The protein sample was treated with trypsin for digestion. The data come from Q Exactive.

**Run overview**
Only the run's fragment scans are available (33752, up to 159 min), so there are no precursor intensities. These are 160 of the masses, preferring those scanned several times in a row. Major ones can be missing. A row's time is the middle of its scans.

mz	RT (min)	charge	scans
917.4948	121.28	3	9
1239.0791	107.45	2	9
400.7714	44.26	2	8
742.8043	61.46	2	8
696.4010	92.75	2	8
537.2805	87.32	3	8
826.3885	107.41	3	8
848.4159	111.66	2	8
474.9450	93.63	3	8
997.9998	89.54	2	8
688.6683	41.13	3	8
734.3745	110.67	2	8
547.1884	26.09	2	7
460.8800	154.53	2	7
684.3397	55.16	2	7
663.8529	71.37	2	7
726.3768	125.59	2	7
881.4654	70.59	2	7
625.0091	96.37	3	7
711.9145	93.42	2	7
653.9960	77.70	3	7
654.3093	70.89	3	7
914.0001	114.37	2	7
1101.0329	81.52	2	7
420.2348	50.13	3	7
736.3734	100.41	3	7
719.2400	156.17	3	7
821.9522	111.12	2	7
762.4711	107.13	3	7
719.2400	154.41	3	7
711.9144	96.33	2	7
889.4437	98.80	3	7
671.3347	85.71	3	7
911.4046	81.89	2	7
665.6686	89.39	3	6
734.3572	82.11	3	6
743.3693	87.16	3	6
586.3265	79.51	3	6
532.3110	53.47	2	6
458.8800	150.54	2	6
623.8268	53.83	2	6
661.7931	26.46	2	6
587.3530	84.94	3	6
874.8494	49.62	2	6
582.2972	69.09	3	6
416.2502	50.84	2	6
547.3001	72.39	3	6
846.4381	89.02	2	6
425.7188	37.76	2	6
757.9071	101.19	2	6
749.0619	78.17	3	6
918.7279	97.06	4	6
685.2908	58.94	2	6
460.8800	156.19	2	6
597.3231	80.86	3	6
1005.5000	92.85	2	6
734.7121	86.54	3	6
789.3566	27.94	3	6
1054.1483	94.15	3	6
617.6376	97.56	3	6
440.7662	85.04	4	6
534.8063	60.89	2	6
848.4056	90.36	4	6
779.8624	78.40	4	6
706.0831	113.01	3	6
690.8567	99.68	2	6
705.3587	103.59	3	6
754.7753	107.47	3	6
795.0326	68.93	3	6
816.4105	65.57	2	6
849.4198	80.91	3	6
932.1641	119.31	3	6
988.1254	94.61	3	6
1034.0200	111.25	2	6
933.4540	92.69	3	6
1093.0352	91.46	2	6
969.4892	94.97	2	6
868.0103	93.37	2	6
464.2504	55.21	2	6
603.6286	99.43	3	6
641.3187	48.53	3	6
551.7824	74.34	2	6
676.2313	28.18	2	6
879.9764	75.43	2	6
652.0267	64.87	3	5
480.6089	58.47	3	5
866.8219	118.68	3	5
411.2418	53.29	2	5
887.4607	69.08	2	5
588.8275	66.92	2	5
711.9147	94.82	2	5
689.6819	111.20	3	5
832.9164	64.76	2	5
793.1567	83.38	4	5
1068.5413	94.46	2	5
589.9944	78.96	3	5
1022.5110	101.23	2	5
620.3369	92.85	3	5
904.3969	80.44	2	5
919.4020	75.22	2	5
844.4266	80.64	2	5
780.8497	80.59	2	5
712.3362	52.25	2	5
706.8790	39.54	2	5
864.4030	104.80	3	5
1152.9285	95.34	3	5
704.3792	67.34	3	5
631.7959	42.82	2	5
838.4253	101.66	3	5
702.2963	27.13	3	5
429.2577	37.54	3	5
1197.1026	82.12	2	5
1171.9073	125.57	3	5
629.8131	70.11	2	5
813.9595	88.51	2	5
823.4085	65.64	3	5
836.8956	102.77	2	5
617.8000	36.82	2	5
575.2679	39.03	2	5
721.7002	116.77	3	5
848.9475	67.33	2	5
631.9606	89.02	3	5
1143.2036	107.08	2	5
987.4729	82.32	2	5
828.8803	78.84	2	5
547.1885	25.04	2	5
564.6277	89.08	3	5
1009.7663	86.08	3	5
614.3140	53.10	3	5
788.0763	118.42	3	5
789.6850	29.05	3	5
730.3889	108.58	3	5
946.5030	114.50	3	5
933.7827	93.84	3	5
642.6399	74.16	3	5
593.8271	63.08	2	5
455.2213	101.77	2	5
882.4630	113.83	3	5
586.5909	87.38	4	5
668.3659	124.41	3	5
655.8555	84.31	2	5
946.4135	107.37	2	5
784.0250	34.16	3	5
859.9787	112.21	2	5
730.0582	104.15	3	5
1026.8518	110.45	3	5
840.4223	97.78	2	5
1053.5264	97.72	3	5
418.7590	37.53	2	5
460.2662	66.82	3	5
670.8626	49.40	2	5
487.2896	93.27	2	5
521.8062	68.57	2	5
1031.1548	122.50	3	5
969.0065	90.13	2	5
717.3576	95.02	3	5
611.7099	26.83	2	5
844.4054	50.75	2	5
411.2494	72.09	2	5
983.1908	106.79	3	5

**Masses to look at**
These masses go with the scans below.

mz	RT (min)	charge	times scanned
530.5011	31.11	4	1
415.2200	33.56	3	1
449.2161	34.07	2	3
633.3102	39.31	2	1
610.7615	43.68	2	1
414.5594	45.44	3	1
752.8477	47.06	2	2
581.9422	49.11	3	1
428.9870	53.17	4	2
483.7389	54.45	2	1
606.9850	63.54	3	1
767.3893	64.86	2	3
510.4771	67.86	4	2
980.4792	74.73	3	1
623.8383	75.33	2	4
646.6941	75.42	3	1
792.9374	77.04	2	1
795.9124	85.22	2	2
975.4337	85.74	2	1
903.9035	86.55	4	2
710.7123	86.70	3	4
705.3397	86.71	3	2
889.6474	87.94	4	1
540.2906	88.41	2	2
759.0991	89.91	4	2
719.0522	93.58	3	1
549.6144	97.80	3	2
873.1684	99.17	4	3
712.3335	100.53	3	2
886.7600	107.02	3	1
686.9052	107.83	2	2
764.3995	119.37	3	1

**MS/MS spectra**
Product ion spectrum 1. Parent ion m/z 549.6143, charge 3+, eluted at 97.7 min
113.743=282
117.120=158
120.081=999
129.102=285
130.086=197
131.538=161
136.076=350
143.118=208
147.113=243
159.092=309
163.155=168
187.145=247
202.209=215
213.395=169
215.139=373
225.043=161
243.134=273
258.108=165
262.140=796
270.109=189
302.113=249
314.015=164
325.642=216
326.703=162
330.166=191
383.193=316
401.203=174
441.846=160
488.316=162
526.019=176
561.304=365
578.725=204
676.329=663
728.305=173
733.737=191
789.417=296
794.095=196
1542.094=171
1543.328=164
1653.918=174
Peak assignments: 147.113 y1+ +K | 262.140 y2+ +D | 561.304 y4+ +WL | 676.329 y5+ +D | 789.417 y6+ +L | 243.134 b2+ +IE | 330.166 b3+ +S | 401.203 b4+ +A | 129.102 y1-H2O+ | 130.086 y1-NH3+ | 383.193 b4-H2O+ | 215.139 a2+ | 159.092 imm(W)
ID: IESAVQETLDWLDK [very high]

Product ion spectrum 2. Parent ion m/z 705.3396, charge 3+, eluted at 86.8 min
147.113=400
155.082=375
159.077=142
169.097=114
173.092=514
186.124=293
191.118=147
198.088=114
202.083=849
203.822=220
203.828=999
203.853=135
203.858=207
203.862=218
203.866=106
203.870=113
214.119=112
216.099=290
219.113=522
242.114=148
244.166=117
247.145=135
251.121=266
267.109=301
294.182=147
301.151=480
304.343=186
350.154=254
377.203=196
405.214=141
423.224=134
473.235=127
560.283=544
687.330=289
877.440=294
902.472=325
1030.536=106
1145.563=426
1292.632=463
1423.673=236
Peak assignments: 147.113 y1+ +K | 294.182 y2+ +F | 423.224 y3+ +E | 560.283 y4+ +H | 902.472 y7+ +TQI | 1030.536 y8+ +Q | 1145.563 y9+ +D | 1292.632 y10+ +F | 1423.673 y11+ +M | 173.092 b2+ +AT | 473.235 b5+ +SNV | 405.214 y3-H2O+ | 155.082 b2-H2O+ | 242.114 b3-H2O+ | 301.151 internal SNV | 350.154 internal FAM
ID: ATSNVFAMFDQTQIHEFK [very high]

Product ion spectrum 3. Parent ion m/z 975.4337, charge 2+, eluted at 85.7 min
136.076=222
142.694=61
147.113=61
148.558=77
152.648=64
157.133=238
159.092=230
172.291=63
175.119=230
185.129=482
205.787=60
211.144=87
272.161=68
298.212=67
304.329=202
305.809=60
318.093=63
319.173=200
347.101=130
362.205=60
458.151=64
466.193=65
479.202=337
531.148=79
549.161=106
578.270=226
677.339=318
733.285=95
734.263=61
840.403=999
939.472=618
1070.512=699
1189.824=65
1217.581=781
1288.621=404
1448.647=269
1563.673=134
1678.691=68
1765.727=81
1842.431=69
Peak assignments: 175.119 y1+ +R | 319.173 y3+ +GS | 479.202 y4+ +C(+57.02) | 578.270 y5+ +V | 677.339 y6+ +V | 840.403 y7+ +Y | 939.472 y8+ +V | 1070.512 y9+ +M | 1217.581 y10+ +F | 1288.621 y11+ +A | 1448.647 y12+ +C(+57.02) | 1563.673 y13+ +D | 1678.691 y14+ +D | 1765.727 y15+ +S | 185.129 b2+ +IA | 272.161 b3+ +S | 733.285 b7+ | 157.133 a2+ | 318.093 internal SDD | 347.101 internal DC(+57.02)A | 362.205 internal VYV | 136.076 imm(Y)
ID: IASDDC(+57.02)AFMVYVVC(+57.02)GSR [very high]

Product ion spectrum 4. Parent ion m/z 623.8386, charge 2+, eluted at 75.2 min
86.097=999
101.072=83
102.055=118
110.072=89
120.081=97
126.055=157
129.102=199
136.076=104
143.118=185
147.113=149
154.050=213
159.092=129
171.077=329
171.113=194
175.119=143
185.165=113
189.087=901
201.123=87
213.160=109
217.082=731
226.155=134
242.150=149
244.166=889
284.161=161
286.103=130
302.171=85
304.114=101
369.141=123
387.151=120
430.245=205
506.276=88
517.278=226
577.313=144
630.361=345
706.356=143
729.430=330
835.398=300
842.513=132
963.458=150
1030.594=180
Peak assignments: 147.113 y1+ +K | 244.166 y2+ +P | 430.245 y3+ +W | 517.278 y4+ +S | 630.361 y5+ +I | 729.430 y6+ +V | 842.513 y7+ +L | 1030.594 y9+ +ST | 217.082 b2+ +SE | 304.114 b3+ +S | 129.102 y1-H2O+ | 226.155 y2-H2O+ | 286.103 b3-H2O+ | 387.151 b4-H2O+ | 189.087 a2+ | 185.165 internal LV-CO | 201.123 internal IS | 213.160 internal LV | 284.161 internal STL-H2O | 302.171 internal STL | 86.097 imm(L/I) | 102.055 imm(E) | 159.092 imm(W)
ID: SESTLVISWPK [very high]

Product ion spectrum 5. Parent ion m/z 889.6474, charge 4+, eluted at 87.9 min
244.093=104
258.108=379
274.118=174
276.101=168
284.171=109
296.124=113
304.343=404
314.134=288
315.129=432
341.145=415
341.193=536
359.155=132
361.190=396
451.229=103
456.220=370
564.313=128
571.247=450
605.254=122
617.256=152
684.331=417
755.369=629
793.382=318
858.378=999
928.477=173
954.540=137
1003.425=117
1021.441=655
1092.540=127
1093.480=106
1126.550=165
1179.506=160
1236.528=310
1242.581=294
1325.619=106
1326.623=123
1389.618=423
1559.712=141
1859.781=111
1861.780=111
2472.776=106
Peak assignments: 284.171 y2+ +HK | 341.193 y3+ +G | 456.220 y4+ +D | 571.247 y5+ +D | 684.331 y6+ +I | 755.369 y7+ +A | 858.378 y8+ +C | 1021.441 y9+ +Y | 1179.506 y11+ +SA | 1236.528 y12+ +G | 1859.781 y17+ | 605.254 b6+ | 1003.425 y9-H2O+ | 258.108 b3-H2O+ | 359.155 b4-H2O+ | 244.093 internal DQ | 296.124 internal PSE-H2O | 314.134 internal PSE | 341.145 internal PDQ | 617.256 internal PDQFE
ID: STSTNNPDQFELSFKPSEYFGSAYCAIDDGHK [high]

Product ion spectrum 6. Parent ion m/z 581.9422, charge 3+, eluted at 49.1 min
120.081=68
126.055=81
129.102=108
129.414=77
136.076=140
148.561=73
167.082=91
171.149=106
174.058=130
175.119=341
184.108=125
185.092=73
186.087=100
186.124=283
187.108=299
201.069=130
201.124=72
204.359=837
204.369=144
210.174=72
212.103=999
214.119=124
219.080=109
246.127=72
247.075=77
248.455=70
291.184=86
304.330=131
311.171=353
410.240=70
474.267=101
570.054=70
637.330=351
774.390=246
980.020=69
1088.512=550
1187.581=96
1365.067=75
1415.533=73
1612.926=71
Peak assignments: 175.119 y1+ +R | 474.267 y4+ +EVA | 637.330 y5+ +Y | 774.390 y6+ +H | 1088.512 y9+ +GQE | 1187.581 y10+ +V | 247.075 b2+ +MD | 219.080 a2+ | 311.171 internal PNV | 410.240 internal PNVV | 136.076 imm(Y)
ID: MDPNVVGQEHYEVAR [very high]

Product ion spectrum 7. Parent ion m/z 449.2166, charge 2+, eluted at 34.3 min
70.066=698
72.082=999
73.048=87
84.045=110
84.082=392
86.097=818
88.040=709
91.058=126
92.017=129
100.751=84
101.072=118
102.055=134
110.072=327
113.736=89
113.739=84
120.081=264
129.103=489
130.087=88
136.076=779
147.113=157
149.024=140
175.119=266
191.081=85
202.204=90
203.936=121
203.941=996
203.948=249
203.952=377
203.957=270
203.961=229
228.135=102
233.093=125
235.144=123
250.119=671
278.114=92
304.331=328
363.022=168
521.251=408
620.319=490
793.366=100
Peak assignments: -
ID: not identified

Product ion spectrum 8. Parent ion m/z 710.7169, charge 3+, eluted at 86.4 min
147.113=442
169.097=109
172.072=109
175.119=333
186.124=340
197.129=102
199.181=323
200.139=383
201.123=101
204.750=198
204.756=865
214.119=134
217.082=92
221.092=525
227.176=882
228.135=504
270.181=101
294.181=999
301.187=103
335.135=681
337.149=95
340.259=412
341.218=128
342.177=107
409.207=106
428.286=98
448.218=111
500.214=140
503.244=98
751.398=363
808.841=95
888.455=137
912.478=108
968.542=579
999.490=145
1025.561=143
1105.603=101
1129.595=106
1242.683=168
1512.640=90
Peak assignments: 147.113 y1+ +K | 294.181 y2+ +F | 409.207 y3+ +D | 751.398 y7+ | 1129.595 y10+ +IQH | 221.092 b2+ +YG | 335.135 b3+ +N | 448.218 b4+ +L | 888.455 b9+ | 1242.683 b12+ +LIQ | 999.490 y9-NH3+ | 228.135 internal VAG | 270.181 internal GVL | 341.218 internal AGVL | 342.177 internal NLN
ID: YGNLNVAGVLIQHGATIDFK [very high]

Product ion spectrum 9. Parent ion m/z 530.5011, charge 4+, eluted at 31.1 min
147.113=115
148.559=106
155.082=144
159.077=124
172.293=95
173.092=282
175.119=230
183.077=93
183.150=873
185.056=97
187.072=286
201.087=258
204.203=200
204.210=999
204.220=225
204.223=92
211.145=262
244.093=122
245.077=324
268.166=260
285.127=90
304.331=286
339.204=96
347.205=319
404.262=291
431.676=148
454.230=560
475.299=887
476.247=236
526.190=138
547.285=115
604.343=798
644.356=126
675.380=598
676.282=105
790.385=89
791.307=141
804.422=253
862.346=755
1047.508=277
Peak assignments: 147.113 y1+ +K | 404.262 y3+ +TR | 475.299 y4+ +A | 604.343 y5+ +E | 675.380 y6+ +A | 804.422 y7+ +E | 1047.508 y10+ +GAD | 187.072 b2+ +AD | 526.190 b5+ +SHD | 791.307 b8+ +AHG | 862.346 b9+ +A | 431.676 b9++ | 159.077 a2+ | 155.082 internal AT-H2O | 173.092 internal AT | 183.077 internal EA-H2O | 183.150 internal PL-CO | 201.087 internal EA | 211.145 internal PL | 244.093 internal GAD | 245.077 internal DE | 268.166 internal PLG | 339.204 internal GAPL | 454.230 internal PLGAD
ID: ADSHDAHGAPLGADEAEATRK [very high]

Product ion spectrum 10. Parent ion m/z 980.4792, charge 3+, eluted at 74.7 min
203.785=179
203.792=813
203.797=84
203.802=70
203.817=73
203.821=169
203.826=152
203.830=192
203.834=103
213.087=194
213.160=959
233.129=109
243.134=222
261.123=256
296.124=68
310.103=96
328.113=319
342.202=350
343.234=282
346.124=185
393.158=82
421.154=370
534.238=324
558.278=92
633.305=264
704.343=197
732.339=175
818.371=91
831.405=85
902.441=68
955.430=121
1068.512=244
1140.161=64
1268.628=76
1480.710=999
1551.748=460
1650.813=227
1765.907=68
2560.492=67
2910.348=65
Peak assignments: 343.234 y3+ +PVK | 818.371 y7+ | 955.430 y8+ +H | 1068.512 y9+ +I | 1268.628 y11+ +TV | 1480.710 y13+ +PD | 1551.748 y14+ +A | 1650.813 y15+ +V | 213.160 b2+ +VI | 342.202 b3+ +E | 558.278 b5+ +TD | 732.339 y13-NH3++ | 213.087 internal DP | 233.129 internal PY-CO | 243.134 internal IE | 261.123 internal PY | 328.113 internal ETD-H2O | 346.124 internal ETD | 421.154 internal PYC(+57.02) | 534.238 internal PYC(+57.02)I | 633.305 internal PYC(+57.02)IV | 704.343 internal PYC(+57.02)IVA
ID: VIETDPTPYC(+57.02)IVAPDTVIHC(+57.02)EGEPVK [high]

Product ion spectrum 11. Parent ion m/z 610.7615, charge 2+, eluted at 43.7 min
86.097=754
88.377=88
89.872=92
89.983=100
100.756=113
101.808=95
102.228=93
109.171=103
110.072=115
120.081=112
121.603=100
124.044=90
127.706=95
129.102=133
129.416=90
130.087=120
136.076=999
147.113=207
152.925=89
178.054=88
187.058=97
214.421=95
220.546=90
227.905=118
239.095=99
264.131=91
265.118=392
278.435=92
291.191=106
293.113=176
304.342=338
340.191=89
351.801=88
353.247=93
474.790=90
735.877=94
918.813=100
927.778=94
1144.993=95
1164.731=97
Peak assignments: 147.113 y1+ +K | 293.113 b2+ +YE | 129.102 y1-H2O+ | 130.087 y1-NH3+ | 265.118 a2+ | 136.076 imm(Y)
ID: YEMATEDYAK [low]

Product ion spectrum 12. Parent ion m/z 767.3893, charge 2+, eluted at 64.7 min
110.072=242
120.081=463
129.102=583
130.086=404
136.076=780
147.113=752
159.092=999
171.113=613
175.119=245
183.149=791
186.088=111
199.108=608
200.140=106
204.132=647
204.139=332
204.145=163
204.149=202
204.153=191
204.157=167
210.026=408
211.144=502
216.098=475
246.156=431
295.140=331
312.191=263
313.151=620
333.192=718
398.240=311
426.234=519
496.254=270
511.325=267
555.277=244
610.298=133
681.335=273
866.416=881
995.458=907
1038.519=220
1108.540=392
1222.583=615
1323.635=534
Peak assignments: -
ID: none found

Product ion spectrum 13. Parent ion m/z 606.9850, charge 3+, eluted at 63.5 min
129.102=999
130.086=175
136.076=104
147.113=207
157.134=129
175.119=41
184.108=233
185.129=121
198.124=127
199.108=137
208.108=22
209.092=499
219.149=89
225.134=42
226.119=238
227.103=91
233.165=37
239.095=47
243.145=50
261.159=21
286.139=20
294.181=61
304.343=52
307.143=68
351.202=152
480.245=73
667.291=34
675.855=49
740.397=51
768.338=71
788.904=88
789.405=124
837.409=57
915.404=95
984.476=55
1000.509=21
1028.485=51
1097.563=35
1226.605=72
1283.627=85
Peak assignments: 147.113 y1+ +K | 294.181 y2+ +F | 351.202 y3+ +G | 480.245 y4+ +E | 740.397 y6+ +FI | 984.476 y8+ +ED | 675.855 y11++ +PIR | 788.904 y13++ +PE | 243.145 b2+ +NK | 1226.605 b10+ | 129.102 y1-H2O+ | 130.086 y1-NH3+ | 837.409 y7-H2O+ | 225.134 b2-H2O+ | 226.119 b2-NH3+ | 789.405 y13++ M+1
ID: NKPEPIREDFIEGFK [very high]

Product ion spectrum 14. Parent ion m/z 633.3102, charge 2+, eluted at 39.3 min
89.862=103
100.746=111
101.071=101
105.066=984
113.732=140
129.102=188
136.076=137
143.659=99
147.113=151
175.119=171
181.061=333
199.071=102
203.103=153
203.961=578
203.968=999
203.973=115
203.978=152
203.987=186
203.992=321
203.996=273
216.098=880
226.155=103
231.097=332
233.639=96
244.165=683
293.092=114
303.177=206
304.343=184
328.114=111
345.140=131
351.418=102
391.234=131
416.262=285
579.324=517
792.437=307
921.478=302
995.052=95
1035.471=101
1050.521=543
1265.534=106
Peak assignments: 175.119 y1+ +R | 303.177 y2+ +Q | 416.262 y3+ +I | 579.324 y4+ +Y | 792.437 y6+ +NV | 921.478 y7+ +E | 1050.521 y8+ +E | 216.098 b2+ +SQ | 345.140 b3+ +E | 199.071 b2-NH3+ | 328.114 b3-NH3+ | 101.071 imm(Q) | 136.076 imm(Y)
ID: SQEENVYIQR [very high]

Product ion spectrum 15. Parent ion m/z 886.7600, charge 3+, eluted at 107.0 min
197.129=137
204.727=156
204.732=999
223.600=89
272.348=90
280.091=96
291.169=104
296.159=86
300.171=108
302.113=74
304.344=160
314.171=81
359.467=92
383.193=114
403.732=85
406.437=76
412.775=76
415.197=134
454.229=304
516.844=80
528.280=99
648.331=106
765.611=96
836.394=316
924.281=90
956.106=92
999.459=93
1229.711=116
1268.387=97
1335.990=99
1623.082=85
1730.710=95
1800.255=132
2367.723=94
Peak assignments: 296.159 y5++ | 648.331 y6+ +G | 836.394 y8+ +GM | 999.459 y9+ +Y | 300.171 b2+ +LW | 415.197 b3+ +D | 528.280 b4+ +L
ID: LWDLPVIFVC(+57.02)ENNGYGMGTSVER as its M+2 isotope [high]

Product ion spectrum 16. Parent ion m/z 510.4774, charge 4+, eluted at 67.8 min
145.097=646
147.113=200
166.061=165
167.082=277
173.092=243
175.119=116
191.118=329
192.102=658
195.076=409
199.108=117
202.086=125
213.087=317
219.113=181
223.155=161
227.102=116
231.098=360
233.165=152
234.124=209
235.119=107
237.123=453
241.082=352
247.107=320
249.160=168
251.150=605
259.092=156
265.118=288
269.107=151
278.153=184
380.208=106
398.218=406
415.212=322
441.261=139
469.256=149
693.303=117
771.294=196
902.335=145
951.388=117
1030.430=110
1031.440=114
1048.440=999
Peak assignments: 147.113 y1+ +K | 278.153 y2+ +M | 415.212 y3+ +H | 693.303 y5+ +YD | 951.388 y7+ +EE | 1048.440 y8+ +P | 259.092 b2+ +EE | 1030.430 y8-H2O+ | 241.082 b2-H2O+ | 231.098 a2+ | 398.218 internal FLH | 469.256 internal AFLH | 771.294 internal PEEYDH | 1031.440 y8-H2O+ M+1
ID: EEYTAFLHPEEYDHMK [high]

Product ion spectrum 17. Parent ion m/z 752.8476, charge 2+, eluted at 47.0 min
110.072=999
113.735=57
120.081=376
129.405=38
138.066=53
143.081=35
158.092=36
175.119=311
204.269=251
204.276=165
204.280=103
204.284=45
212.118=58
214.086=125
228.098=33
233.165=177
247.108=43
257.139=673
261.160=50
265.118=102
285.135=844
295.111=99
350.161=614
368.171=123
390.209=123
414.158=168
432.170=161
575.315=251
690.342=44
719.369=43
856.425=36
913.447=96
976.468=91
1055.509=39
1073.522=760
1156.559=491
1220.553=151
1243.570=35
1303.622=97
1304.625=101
Peak assignments: 175.119 y1+ +R | 575.315 y5+ | 690.342 y6+ +D | 976.468 y9+ +SAQ | 1073.522 y10+ +P | 1220.553 y11+ +M(+15.99) | 285.135 b2+ +HF | 432.170 b3+ +M(+15.99) | 158.092 y1-NH3+ | 1055.509 y10-H2O+ | 1156.559 y11-CH4SO+ | 1303.622 y12-CH4SO+ | 368.171 b3-CH4SO+ | 414.158 b3-H2O+ | 257.139 a2+ | 295.111 internal FM(+15.99) | 110.072 imm(H) | 120.081 imm(F) | 1304.625 y12-CH4SO+ M+1
ID: HFM(+15.99)PSAQDLTADR [very high]
Probable co-eluting peptide: FLEEAGHTIDGGTR [z=2] - 261.160 b2+ | 390.209 y4+ | 719.369 y7+ | 856.425 y8+ | 913.447 y9+

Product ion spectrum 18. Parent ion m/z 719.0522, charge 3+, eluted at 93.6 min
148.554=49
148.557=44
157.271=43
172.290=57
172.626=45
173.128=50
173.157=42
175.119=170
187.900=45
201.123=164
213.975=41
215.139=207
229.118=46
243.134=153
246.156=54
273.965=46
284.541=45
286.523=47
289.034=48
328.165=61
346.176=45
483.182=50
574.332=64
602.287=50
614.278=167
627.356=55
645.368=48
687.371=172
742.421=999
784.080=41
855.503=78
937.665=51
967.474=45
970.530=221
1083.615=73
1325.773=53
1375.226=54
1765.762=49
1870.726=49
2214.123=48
Peak assignments: 175.119 y1+ +R | 246.156 y2+ +A | 574.332 y5+ +TNI | 645.368 y6+ +A | 742.421 y7+ +P | 855.503 y8+ +L | 970.530 y9+ +D | 1083.615 y10+ +I | 243.134 b2+ +LE | 614.278 b7+ | 627.356 y6-H2O+ | 215.139 a2+ | 201.123 internal ID-CO | 229.118 internal ID | 328.165 internal PFT-H2O | 346.176 internal PFT | 687.371 internal PFTIID
ID: LEGEGGAPFTIIDLPATNIAR [very high]

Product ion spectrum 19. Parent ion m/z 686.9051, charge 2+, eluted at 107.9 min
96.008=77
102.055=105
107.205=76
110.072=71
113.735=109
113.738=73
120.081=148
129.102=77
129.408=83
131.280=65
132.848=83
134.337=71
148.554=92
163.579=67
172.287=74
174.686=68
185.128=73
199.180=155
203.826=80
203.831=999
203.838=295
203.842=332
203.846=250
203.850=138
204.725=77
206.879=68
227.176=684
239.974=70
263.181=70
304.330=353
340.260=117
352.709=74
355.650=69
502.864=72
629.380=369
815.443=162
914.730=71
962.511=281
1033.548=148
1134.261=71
Peak assignments: 629.380 y5+ | 815.443 y7+ +AD | 962.511 y8+ +F | 1033.548 y9+ +A | 227.176 b2+ +LL | 340.260 b3+ +L | 199.180 a2+ | 120.081 imm(F)
ID: LLLAFADMPLLR [high]

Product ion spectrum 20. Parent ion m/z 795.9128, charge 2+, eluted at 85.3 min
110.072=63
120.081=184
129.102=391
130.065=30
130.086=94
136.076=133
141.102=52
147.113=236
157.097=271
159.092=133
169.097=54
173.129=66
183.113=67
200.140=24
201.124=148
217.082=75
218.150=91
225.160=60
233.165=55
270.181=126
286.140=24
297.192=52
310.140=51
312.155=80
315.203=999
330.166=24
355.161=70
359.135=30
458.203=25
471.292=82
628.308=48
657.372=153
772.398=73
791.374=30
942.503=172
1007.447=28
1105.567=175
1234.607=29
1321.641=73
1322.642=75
Peak assignments: -
ID: none found

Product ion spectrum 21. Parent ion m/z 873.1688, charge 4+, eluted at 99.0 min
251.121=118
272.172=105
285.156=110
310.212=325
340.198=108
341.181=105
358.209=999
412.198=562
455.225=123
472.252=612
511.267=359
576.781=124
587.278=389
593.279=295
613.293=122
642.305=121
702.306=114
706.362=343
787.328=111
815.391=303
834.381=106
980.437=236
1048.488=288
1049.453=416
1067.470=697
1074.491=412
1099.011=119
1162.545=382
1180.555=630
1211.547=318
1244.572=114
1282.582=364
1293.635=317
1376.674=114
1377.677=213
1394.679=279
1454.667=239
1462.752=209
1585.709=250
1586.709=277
Peak assignments: 358.209 y3+ +PNK | 472.252 y4+ +N | 587.278 y5+ +D | 702.306 y6+ +D | 815.391 y7+ +L | 1074.491 y9+ +C(+57.02)V | 1211.547 y10+ +H | 1282.582 y11+ +A | 1454.667 y13+ +TA | 1585.709 y14+ +M | 1048.488 y18++ | 1099.011 y19++ +T | 593.279 b5+ | 706.362 b6+ +L | 980.437 b9+ +C(+57.02)GG | 1067.470 b10+ +S | 1180.555 b11+ +L | 1293.635 b12+ +I | 1394.679 b13+ +T | 340.198 y3-H2O+ | 341.181 y3-NH3+ | 455.225 y4-NH3+ | 834.381 y15-NH3++ | 1049.453 b10-H2O+ | 1162.545 b11-H2O+ | 1376.674 b13-H2O+ | 412.198 internal PQW | 511.267 internal PQWV | 642.305 internal PQWVM | 1586.709 y14+ M+1
ID: LNNNHLC(+57.02)GGSLITPQWVMTAAHC(+57.02)VLDDNPNK [very high]

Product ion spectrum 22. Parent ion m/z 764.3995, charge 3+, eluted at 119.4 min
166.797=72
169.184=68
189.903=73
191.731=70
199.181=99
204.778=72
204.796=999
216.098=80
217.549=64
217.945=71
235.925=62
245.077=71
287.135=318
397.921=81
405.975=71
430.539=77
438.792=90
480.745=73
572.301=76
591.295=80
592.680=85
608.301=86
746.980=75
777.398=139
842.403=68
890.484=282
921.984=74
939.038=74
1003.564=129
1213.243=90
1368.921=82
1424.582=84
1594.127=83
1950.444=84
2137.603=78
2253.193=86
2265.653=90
Peak assignments: 591.295 y5+ | 777.398 y7+ +SV | 890.484 y8+ +L | 1003.564 y9+ +I | 216.098 b2+ +TN | 287.135 b3+ +A | 572.301 b6+ +ITA
ID: TNAITAATEAAC(+57.02)LILSVDETVK [high]

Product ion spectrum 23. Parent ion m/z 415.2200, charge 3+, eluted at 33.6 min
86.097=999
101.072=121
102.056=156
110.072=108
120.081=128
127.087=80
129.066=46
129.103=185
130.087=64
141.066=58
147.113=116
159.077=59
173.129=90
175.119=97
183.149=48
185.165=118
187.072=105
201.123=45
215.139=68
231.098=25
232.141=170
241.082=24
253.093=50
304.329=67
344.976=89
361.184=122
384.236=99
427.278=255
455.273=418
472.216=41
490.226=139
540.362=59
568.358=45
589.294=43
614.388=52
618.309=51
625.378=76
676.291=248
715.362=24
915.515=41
Peak assignments: 175.119 y1+ +R | 232.141 y2+ +G | 361.184 y3+ +E | 490.226 y4+ +E | 676.291 y6+ +GE | 384.236 b3+ +RLN | 455.273 b4+ +A | 568.358 b5+ +L | 625.378 b6+ +G | 472.216 y4-H2O+ | 127.087 b2-NH3++ | 427.278 a4+ | 540.362 a5+ | 159.077 internal GE-CO | 187.072 internal GE | 86.097 imm(L/I) | 102.056 imm(E)
ID: RLNALGEEEGR [very high]

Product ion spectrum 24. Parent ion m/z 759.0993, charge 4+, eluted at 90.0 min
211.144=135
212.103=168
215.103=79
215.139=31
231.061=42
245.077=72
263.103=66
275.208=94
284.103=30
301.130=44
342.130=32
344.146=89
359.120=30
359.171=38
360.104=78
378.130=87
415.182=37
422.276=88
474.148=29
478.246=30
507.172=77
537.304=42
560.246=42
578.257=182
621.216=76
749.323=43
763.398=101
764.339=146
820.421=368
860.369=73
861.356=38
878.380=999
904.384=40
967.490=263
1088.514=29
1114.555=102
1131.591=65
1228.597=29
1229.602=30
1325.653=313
Peak assignments: 275.208 y2+ +KK | 422.276 y3+ +F | 537.304 y4+ +D | 763.398 y6+ +PE | 820.421 y7+ +G | 967.490 y8+ +F | 1114.555 y9+ +F | 1228.597 y10+ +N | 1325.653 y11+ +P | 578.257 b4+ | 764.339 b5+ +W | 878.380 b6+ +N | 1088.514 b8+ +PL | 560.246 b4-H2O+ | 860.369 b6-H2O+ | 861.356 b6-NH3+ | 211.144 internal PL | 212.103 internal NP | 231.061 internal DD | 245.077 internal DE | 263.103 internal FD | 301.130 internal WN | 342.130 internal PED | 359.120 internal DEN | 359.171 internal PNF | 360.104 internal DDE | 378.130 internal FDD | 474.148 internal DDEN | 507.172 internal FDDE | 1229.602 y10+ M+1
ID: EREYWNPLFDDENPNFFGPEDFKK [very high]

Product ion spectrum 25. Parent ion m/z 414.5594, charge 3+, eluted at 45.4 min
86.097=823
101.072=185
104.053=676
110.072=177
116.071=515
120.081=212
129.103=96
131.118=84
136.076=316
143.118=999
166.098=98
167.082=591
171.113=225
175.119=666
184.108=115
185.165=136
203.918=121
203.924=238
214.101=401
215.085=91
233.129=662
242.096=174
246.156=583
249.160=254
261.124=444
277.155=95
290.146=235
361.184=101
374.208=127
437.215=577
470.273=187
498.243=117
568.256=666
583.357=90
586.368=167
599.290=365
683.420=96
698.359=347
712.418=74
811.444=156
Peak assignments: 175.119 y1+ +R | 246.156 y2+ +A | 361.184 y3+ +D | 498.243 y4+ +H | 599.290 y5+ +T | 698.359 y6+ +V | 811.444 y7+ +I | 171.113 b2+ +AV | 143.118 a2+ | 374.208 internal PYI | 86.097 imm(L/I) | 110.072 imm(H) | 136.076 imm(Y)
ID: AVPYIVTHDAR [very high]

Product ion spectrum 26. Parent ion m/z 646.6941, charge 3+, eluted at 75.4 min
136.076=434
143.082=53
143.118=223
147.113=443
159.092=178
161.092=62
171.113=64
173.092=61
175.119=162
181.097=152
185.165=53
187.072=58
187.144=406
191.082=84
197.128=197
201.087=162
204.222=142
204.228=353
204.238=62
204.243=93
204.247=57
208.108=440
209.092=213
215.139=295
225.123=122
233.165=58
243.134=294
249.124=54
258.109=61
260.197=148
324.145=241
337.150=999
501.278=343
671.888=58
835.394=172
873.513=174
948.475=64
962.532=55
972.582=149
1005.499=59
Peak assignments: 147.113 y1+ +K | 260.197 y2+ +L | 873.513 y7+ | 972.582 y8+ +V | 671.888 y12++ | 208.108 b2-H2O+ | 209.092 b2-NH3+ | 337.150 b3-NH3+ | 835.394 b8-H2O+ | 948.475 b9-H2O+ | 258.109 internal AEG
ID: QPQLEAEGLVNLRETLK [high]

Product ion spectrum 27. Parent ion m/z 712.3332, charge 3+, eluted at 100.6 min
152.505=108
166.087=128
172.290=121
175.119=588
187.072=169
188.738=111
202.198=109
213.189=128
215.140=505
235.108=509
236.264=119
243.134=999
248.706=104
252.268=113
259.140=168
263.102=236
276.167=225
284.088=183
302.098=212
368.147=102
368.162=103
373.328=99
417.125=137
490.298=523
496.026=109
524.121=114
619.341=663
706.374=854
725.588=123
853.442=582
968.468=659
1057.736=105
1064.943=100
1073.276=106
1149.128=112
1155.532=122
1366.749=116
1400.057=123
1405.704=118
Peak assignments: 175.119 y1+ +R | 276.167 y2+ +T | 490.298 y4+ +TL | 619.341 y5+ +E | 706.374 y6+ +S | 853.442 y7+ +F | 968.468 y8+ +D | 243.134 b2+ +IE | 259.140 y2-NH3+ | 215.140 a2+ | 187.072 internal GE | 235.108 internal SF | 263.102 internal FD | 284.088 internal DGE-H2O | 302.098 internal DGE | 417.125 internal DGED
ID: IEIESFFDGEDFSETLTR [high]

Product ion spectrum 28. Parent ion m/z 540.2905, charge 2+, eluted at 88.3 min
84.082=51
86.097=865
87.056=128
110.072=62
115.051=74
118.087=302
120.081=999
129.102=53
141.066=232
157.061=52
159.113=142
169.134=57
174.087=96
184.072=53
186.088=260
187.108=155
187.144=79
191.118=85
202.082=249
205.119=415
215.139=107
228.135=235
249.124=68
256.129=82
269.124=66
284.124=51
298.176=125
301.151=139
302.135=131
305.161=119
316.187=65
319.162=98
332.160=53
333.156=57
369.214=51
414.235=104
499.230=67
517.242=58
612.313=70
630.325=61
Peak assignments: -
ID: unassigned

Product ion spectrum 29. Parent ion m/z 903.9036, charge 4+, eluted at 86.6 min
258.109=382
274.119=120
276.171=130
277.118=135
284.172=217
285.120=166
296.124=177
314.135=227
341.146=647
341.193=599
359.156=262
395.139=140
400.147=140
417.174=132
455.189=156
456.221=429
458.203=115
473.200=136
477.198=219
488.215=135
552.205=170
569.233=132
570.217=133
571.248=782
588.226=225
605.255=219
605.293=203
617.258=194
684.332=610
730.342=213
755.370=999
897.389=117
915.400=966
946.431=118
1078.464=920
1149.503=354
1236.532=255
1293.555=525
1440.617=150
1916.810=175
Against scan 5, this peptide measures about 57.02 Da heavier. Shared peaks include scan 5's b6+, y2+, y3+, y4+, y5+, y6+ and y7+. Moved by the same mass: scan 5's y8+ to 915.400, y9+ to 1078.464, y11+ to 1236.532, y12+ to 1293.555, y17+ to 1916.810.
Peak assignments: 284.172 y2+ +HK | 341.193 y3+ +G | 456.221 y4+ +D | 571.248 y5+ +D | 684.332 y6+ +I | 755.370 y7+ +A | 915.400 y8+ +C(+57.02) | 458.203 y8++ | 1078.464 y9+ +Y | 1149.503 y10+ +A | 1236.532 y11+ +S | 1293.555 y12+ +G | 1440.617 y13+ +F | 1916.810 y17+ | 605.255 b6+ | 897.389 y8-H2O+ | 258.109 b3-H2O+ | 359.156 b4-H2O+ | 473.200 b5-H2O+ | 588.226 b6-NH3+ | 276.171 internal FK | 277.118 internal FE | 296.124 internal PSE-H2O | 314.135 internal PSE | 341.146 internal PDQ | 395.139 internal AYC(+57.02) | 417.174 internal STNN | 455.189 internal NPDQ | 477.198 internal PSEY | 488.215 internal PDQF | 617.258 internal PDQFE | 730.342 internal PDQFEL
ID: STSTNNPDQFELSFKPSEYFGSAYC(+57.02)AIDDGHK [high]

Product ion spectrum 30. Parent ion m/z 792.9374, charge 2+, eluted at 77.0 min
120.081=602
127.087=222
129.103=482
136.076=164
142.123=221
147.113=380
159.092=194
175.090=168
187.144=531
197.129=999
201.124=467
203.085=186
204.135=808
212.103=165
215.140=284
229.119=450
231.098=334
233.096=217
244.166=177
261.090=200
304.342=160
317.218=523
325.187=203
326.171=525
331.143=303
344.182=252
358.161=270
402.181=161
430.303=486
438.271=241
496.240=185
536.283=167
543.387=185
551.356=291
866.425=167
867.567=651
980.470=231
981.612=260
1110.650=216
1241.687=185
Peak assignments: 147.113 y1+ +K | 204.135 y2+ +G | 317.218 y3+ +L | 430.303 y4+ +I | 543.387 y5+ +I | 867.567 y8+ +PNL | 981.612 y9+ +N | 1110.650 y10+ +E | 1241.687 y11+ +M | 215.140 b2+ +IT | 344.182 b3+ +E | 129.103 y1-H2O+ | 197.129 b2-H2O+ | 326.171 b3-H2O+ | 187.144 a2+ | 212.103 internal NP | 231.098 internal TE | 233.096 internal EM-CO | 261.090 internal EM | 325.187 internal PNL | 438.271 internal PNLI | 551.356 internal PNLII
ID: ITEMENPNLIILGK [very high]
Probable co-eluting peptide: VEEFVNGALESFDK [z=2] - 229.119 b2+ | 358.161 b3+ | 496.240 y4+ | 866.425 y8+ | 980.470 y9+

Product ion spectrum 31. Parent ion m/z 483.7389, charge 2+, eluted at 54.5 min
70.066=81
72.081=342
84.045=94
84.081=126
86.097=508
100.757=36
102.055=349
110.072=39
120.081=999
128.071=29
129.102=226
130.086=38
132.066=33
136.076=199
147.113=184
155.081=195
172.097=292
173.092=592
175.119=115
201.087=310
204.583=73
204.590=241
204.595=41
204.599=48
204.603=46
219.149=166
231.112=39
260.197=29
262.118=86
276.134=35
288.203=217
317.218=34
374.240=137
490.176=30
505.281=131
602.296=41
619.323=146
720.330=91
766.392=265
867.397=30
Peak assignments: 147.113 y1+ +K | 260.197 y2+ +I | 317.218 y3+ +G | 374.240 y4+ +G | 505.281 y5+ +M | 619.323 y6+ +N | 766.392 y7+ +F | 201.087 b2+ +AE | 129.102 y1-H2O+ | 130.086 y1-NH3+ | 602.296 y6-NH3+ | 173.092 a2+ | 262.118 internal FN | 84.045 imm(E-H2O) | 84.081 imm(K-NH3) | 86.097 imm(L/I) | 102.055 imm(E) | 120.081 imm(F)
ID: AEFNMGGIK [very high]

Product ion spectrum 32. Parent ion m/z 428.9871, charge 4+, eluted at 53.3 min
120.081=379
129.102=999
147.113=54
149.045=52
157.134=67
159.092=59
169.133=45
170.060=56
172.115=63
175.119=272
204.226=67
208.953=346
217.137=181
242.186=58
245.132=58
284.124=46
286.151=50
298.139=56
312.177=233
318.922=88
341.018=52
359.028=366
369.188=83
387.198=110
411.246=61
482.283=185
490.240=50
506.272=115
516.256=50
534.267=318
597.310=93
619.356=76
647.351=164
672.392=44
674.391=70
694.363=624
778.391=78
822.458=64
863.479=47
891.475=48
Peak assignments: 175.119 y1+ +R | 312.177 y2+ +H | 411.246 y3+ +V | 482.283 y4+ +A | 597.310 y5+ +D | 694.363 y6+ +P | 822.458 y7+ +K | 286.151 b2+ +ER | 387.198 b3+ +T | 534.267 b4+ +F | 647.351 b5+ +L | 778.391 b6+ +M | 891.475 b7+ +I | 369.188 b3-H2O+ | 516.256 b4-H2O+ | 506.272 a4+ | 619.356 a5+ | 863.479 a7+ | 217.137 internal LM-CO | 242.186 internal IK | 245.132 internal LM | 284.124 internal PDA | 120.081 imm(F)
ID: ERTFLMIKPDAVHR [very high]

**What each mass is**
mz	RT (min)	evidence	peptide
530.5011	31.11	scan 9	ADSHDAHGAPLGADEAEATRK
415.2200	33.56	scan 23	RLNALGEEEGR
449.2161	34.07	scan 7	unlabelled
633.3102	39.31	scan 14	SQEENVYIQR
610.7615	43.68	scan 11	YEMATEDYAK (uncertain)
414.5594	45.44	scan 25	AVPYIVTHDAR
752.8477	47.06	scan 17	HFM(+15.99)PSAQDLTADR
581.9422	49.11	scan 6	MDPNVVGQEHYEVAR
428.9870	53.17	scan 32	ERTFLMIKPDAVHR
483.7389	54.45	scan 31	AEFNMGGIK
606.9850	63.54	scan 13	NKPEPIREDFIEGFK
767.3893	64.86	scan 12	unlabelled
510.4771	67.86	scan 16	EEYTAFLHPEEYDHMK
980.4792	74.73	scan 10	VIETDPTPYC(+57.02)IVAPDTVIHC(+57.02)EGEPVK
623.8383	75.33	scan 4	SESTLVISWPK
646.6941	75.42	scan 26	QPQLEAEGLVNLRETLK
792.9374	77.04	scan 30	ITEMENPNLIILGK
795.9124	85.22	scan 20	unlabelled
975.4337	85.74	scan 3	IASDDC(+57.02)AFMVYVVC(+57.02)GSR
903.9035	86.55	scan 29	STSTNNPDQFELSFKPSEYFGSAYC(+57.02)AIDDGHK
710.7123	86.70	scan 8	YGNLNVAGVLIQHGATIDFK
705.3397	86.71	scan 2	ATSNVFAMFDQTQIHEFK
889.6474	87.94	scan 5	STSTNNPDQFELSFKPSEYFGSAYCAIDDGHK
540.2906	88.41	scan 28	unlabelled
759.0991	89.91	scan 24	EREYWNPLFDDENPNFFGPEDFKK
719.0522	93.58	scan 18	LEGEGGAPFTIIDLPATNIAR
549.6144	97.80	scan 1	IESAVQETLDWLDK
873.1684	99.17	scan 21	LNNNHLC(+57.02)GGSLITPQWVMTAAHC(+57.02)VLDDNPNK
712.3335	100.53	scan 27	IEIESFFDGEDFSETLTR
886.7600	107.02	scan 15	LWDLPVIFVC(+57.02)ENNGYGMGTSVER as its M+2 isotope
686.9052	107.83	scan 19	LLLAFADMPLLR
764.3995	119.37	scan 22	TNAITAATEAAC(+57.02)LILSVDETVK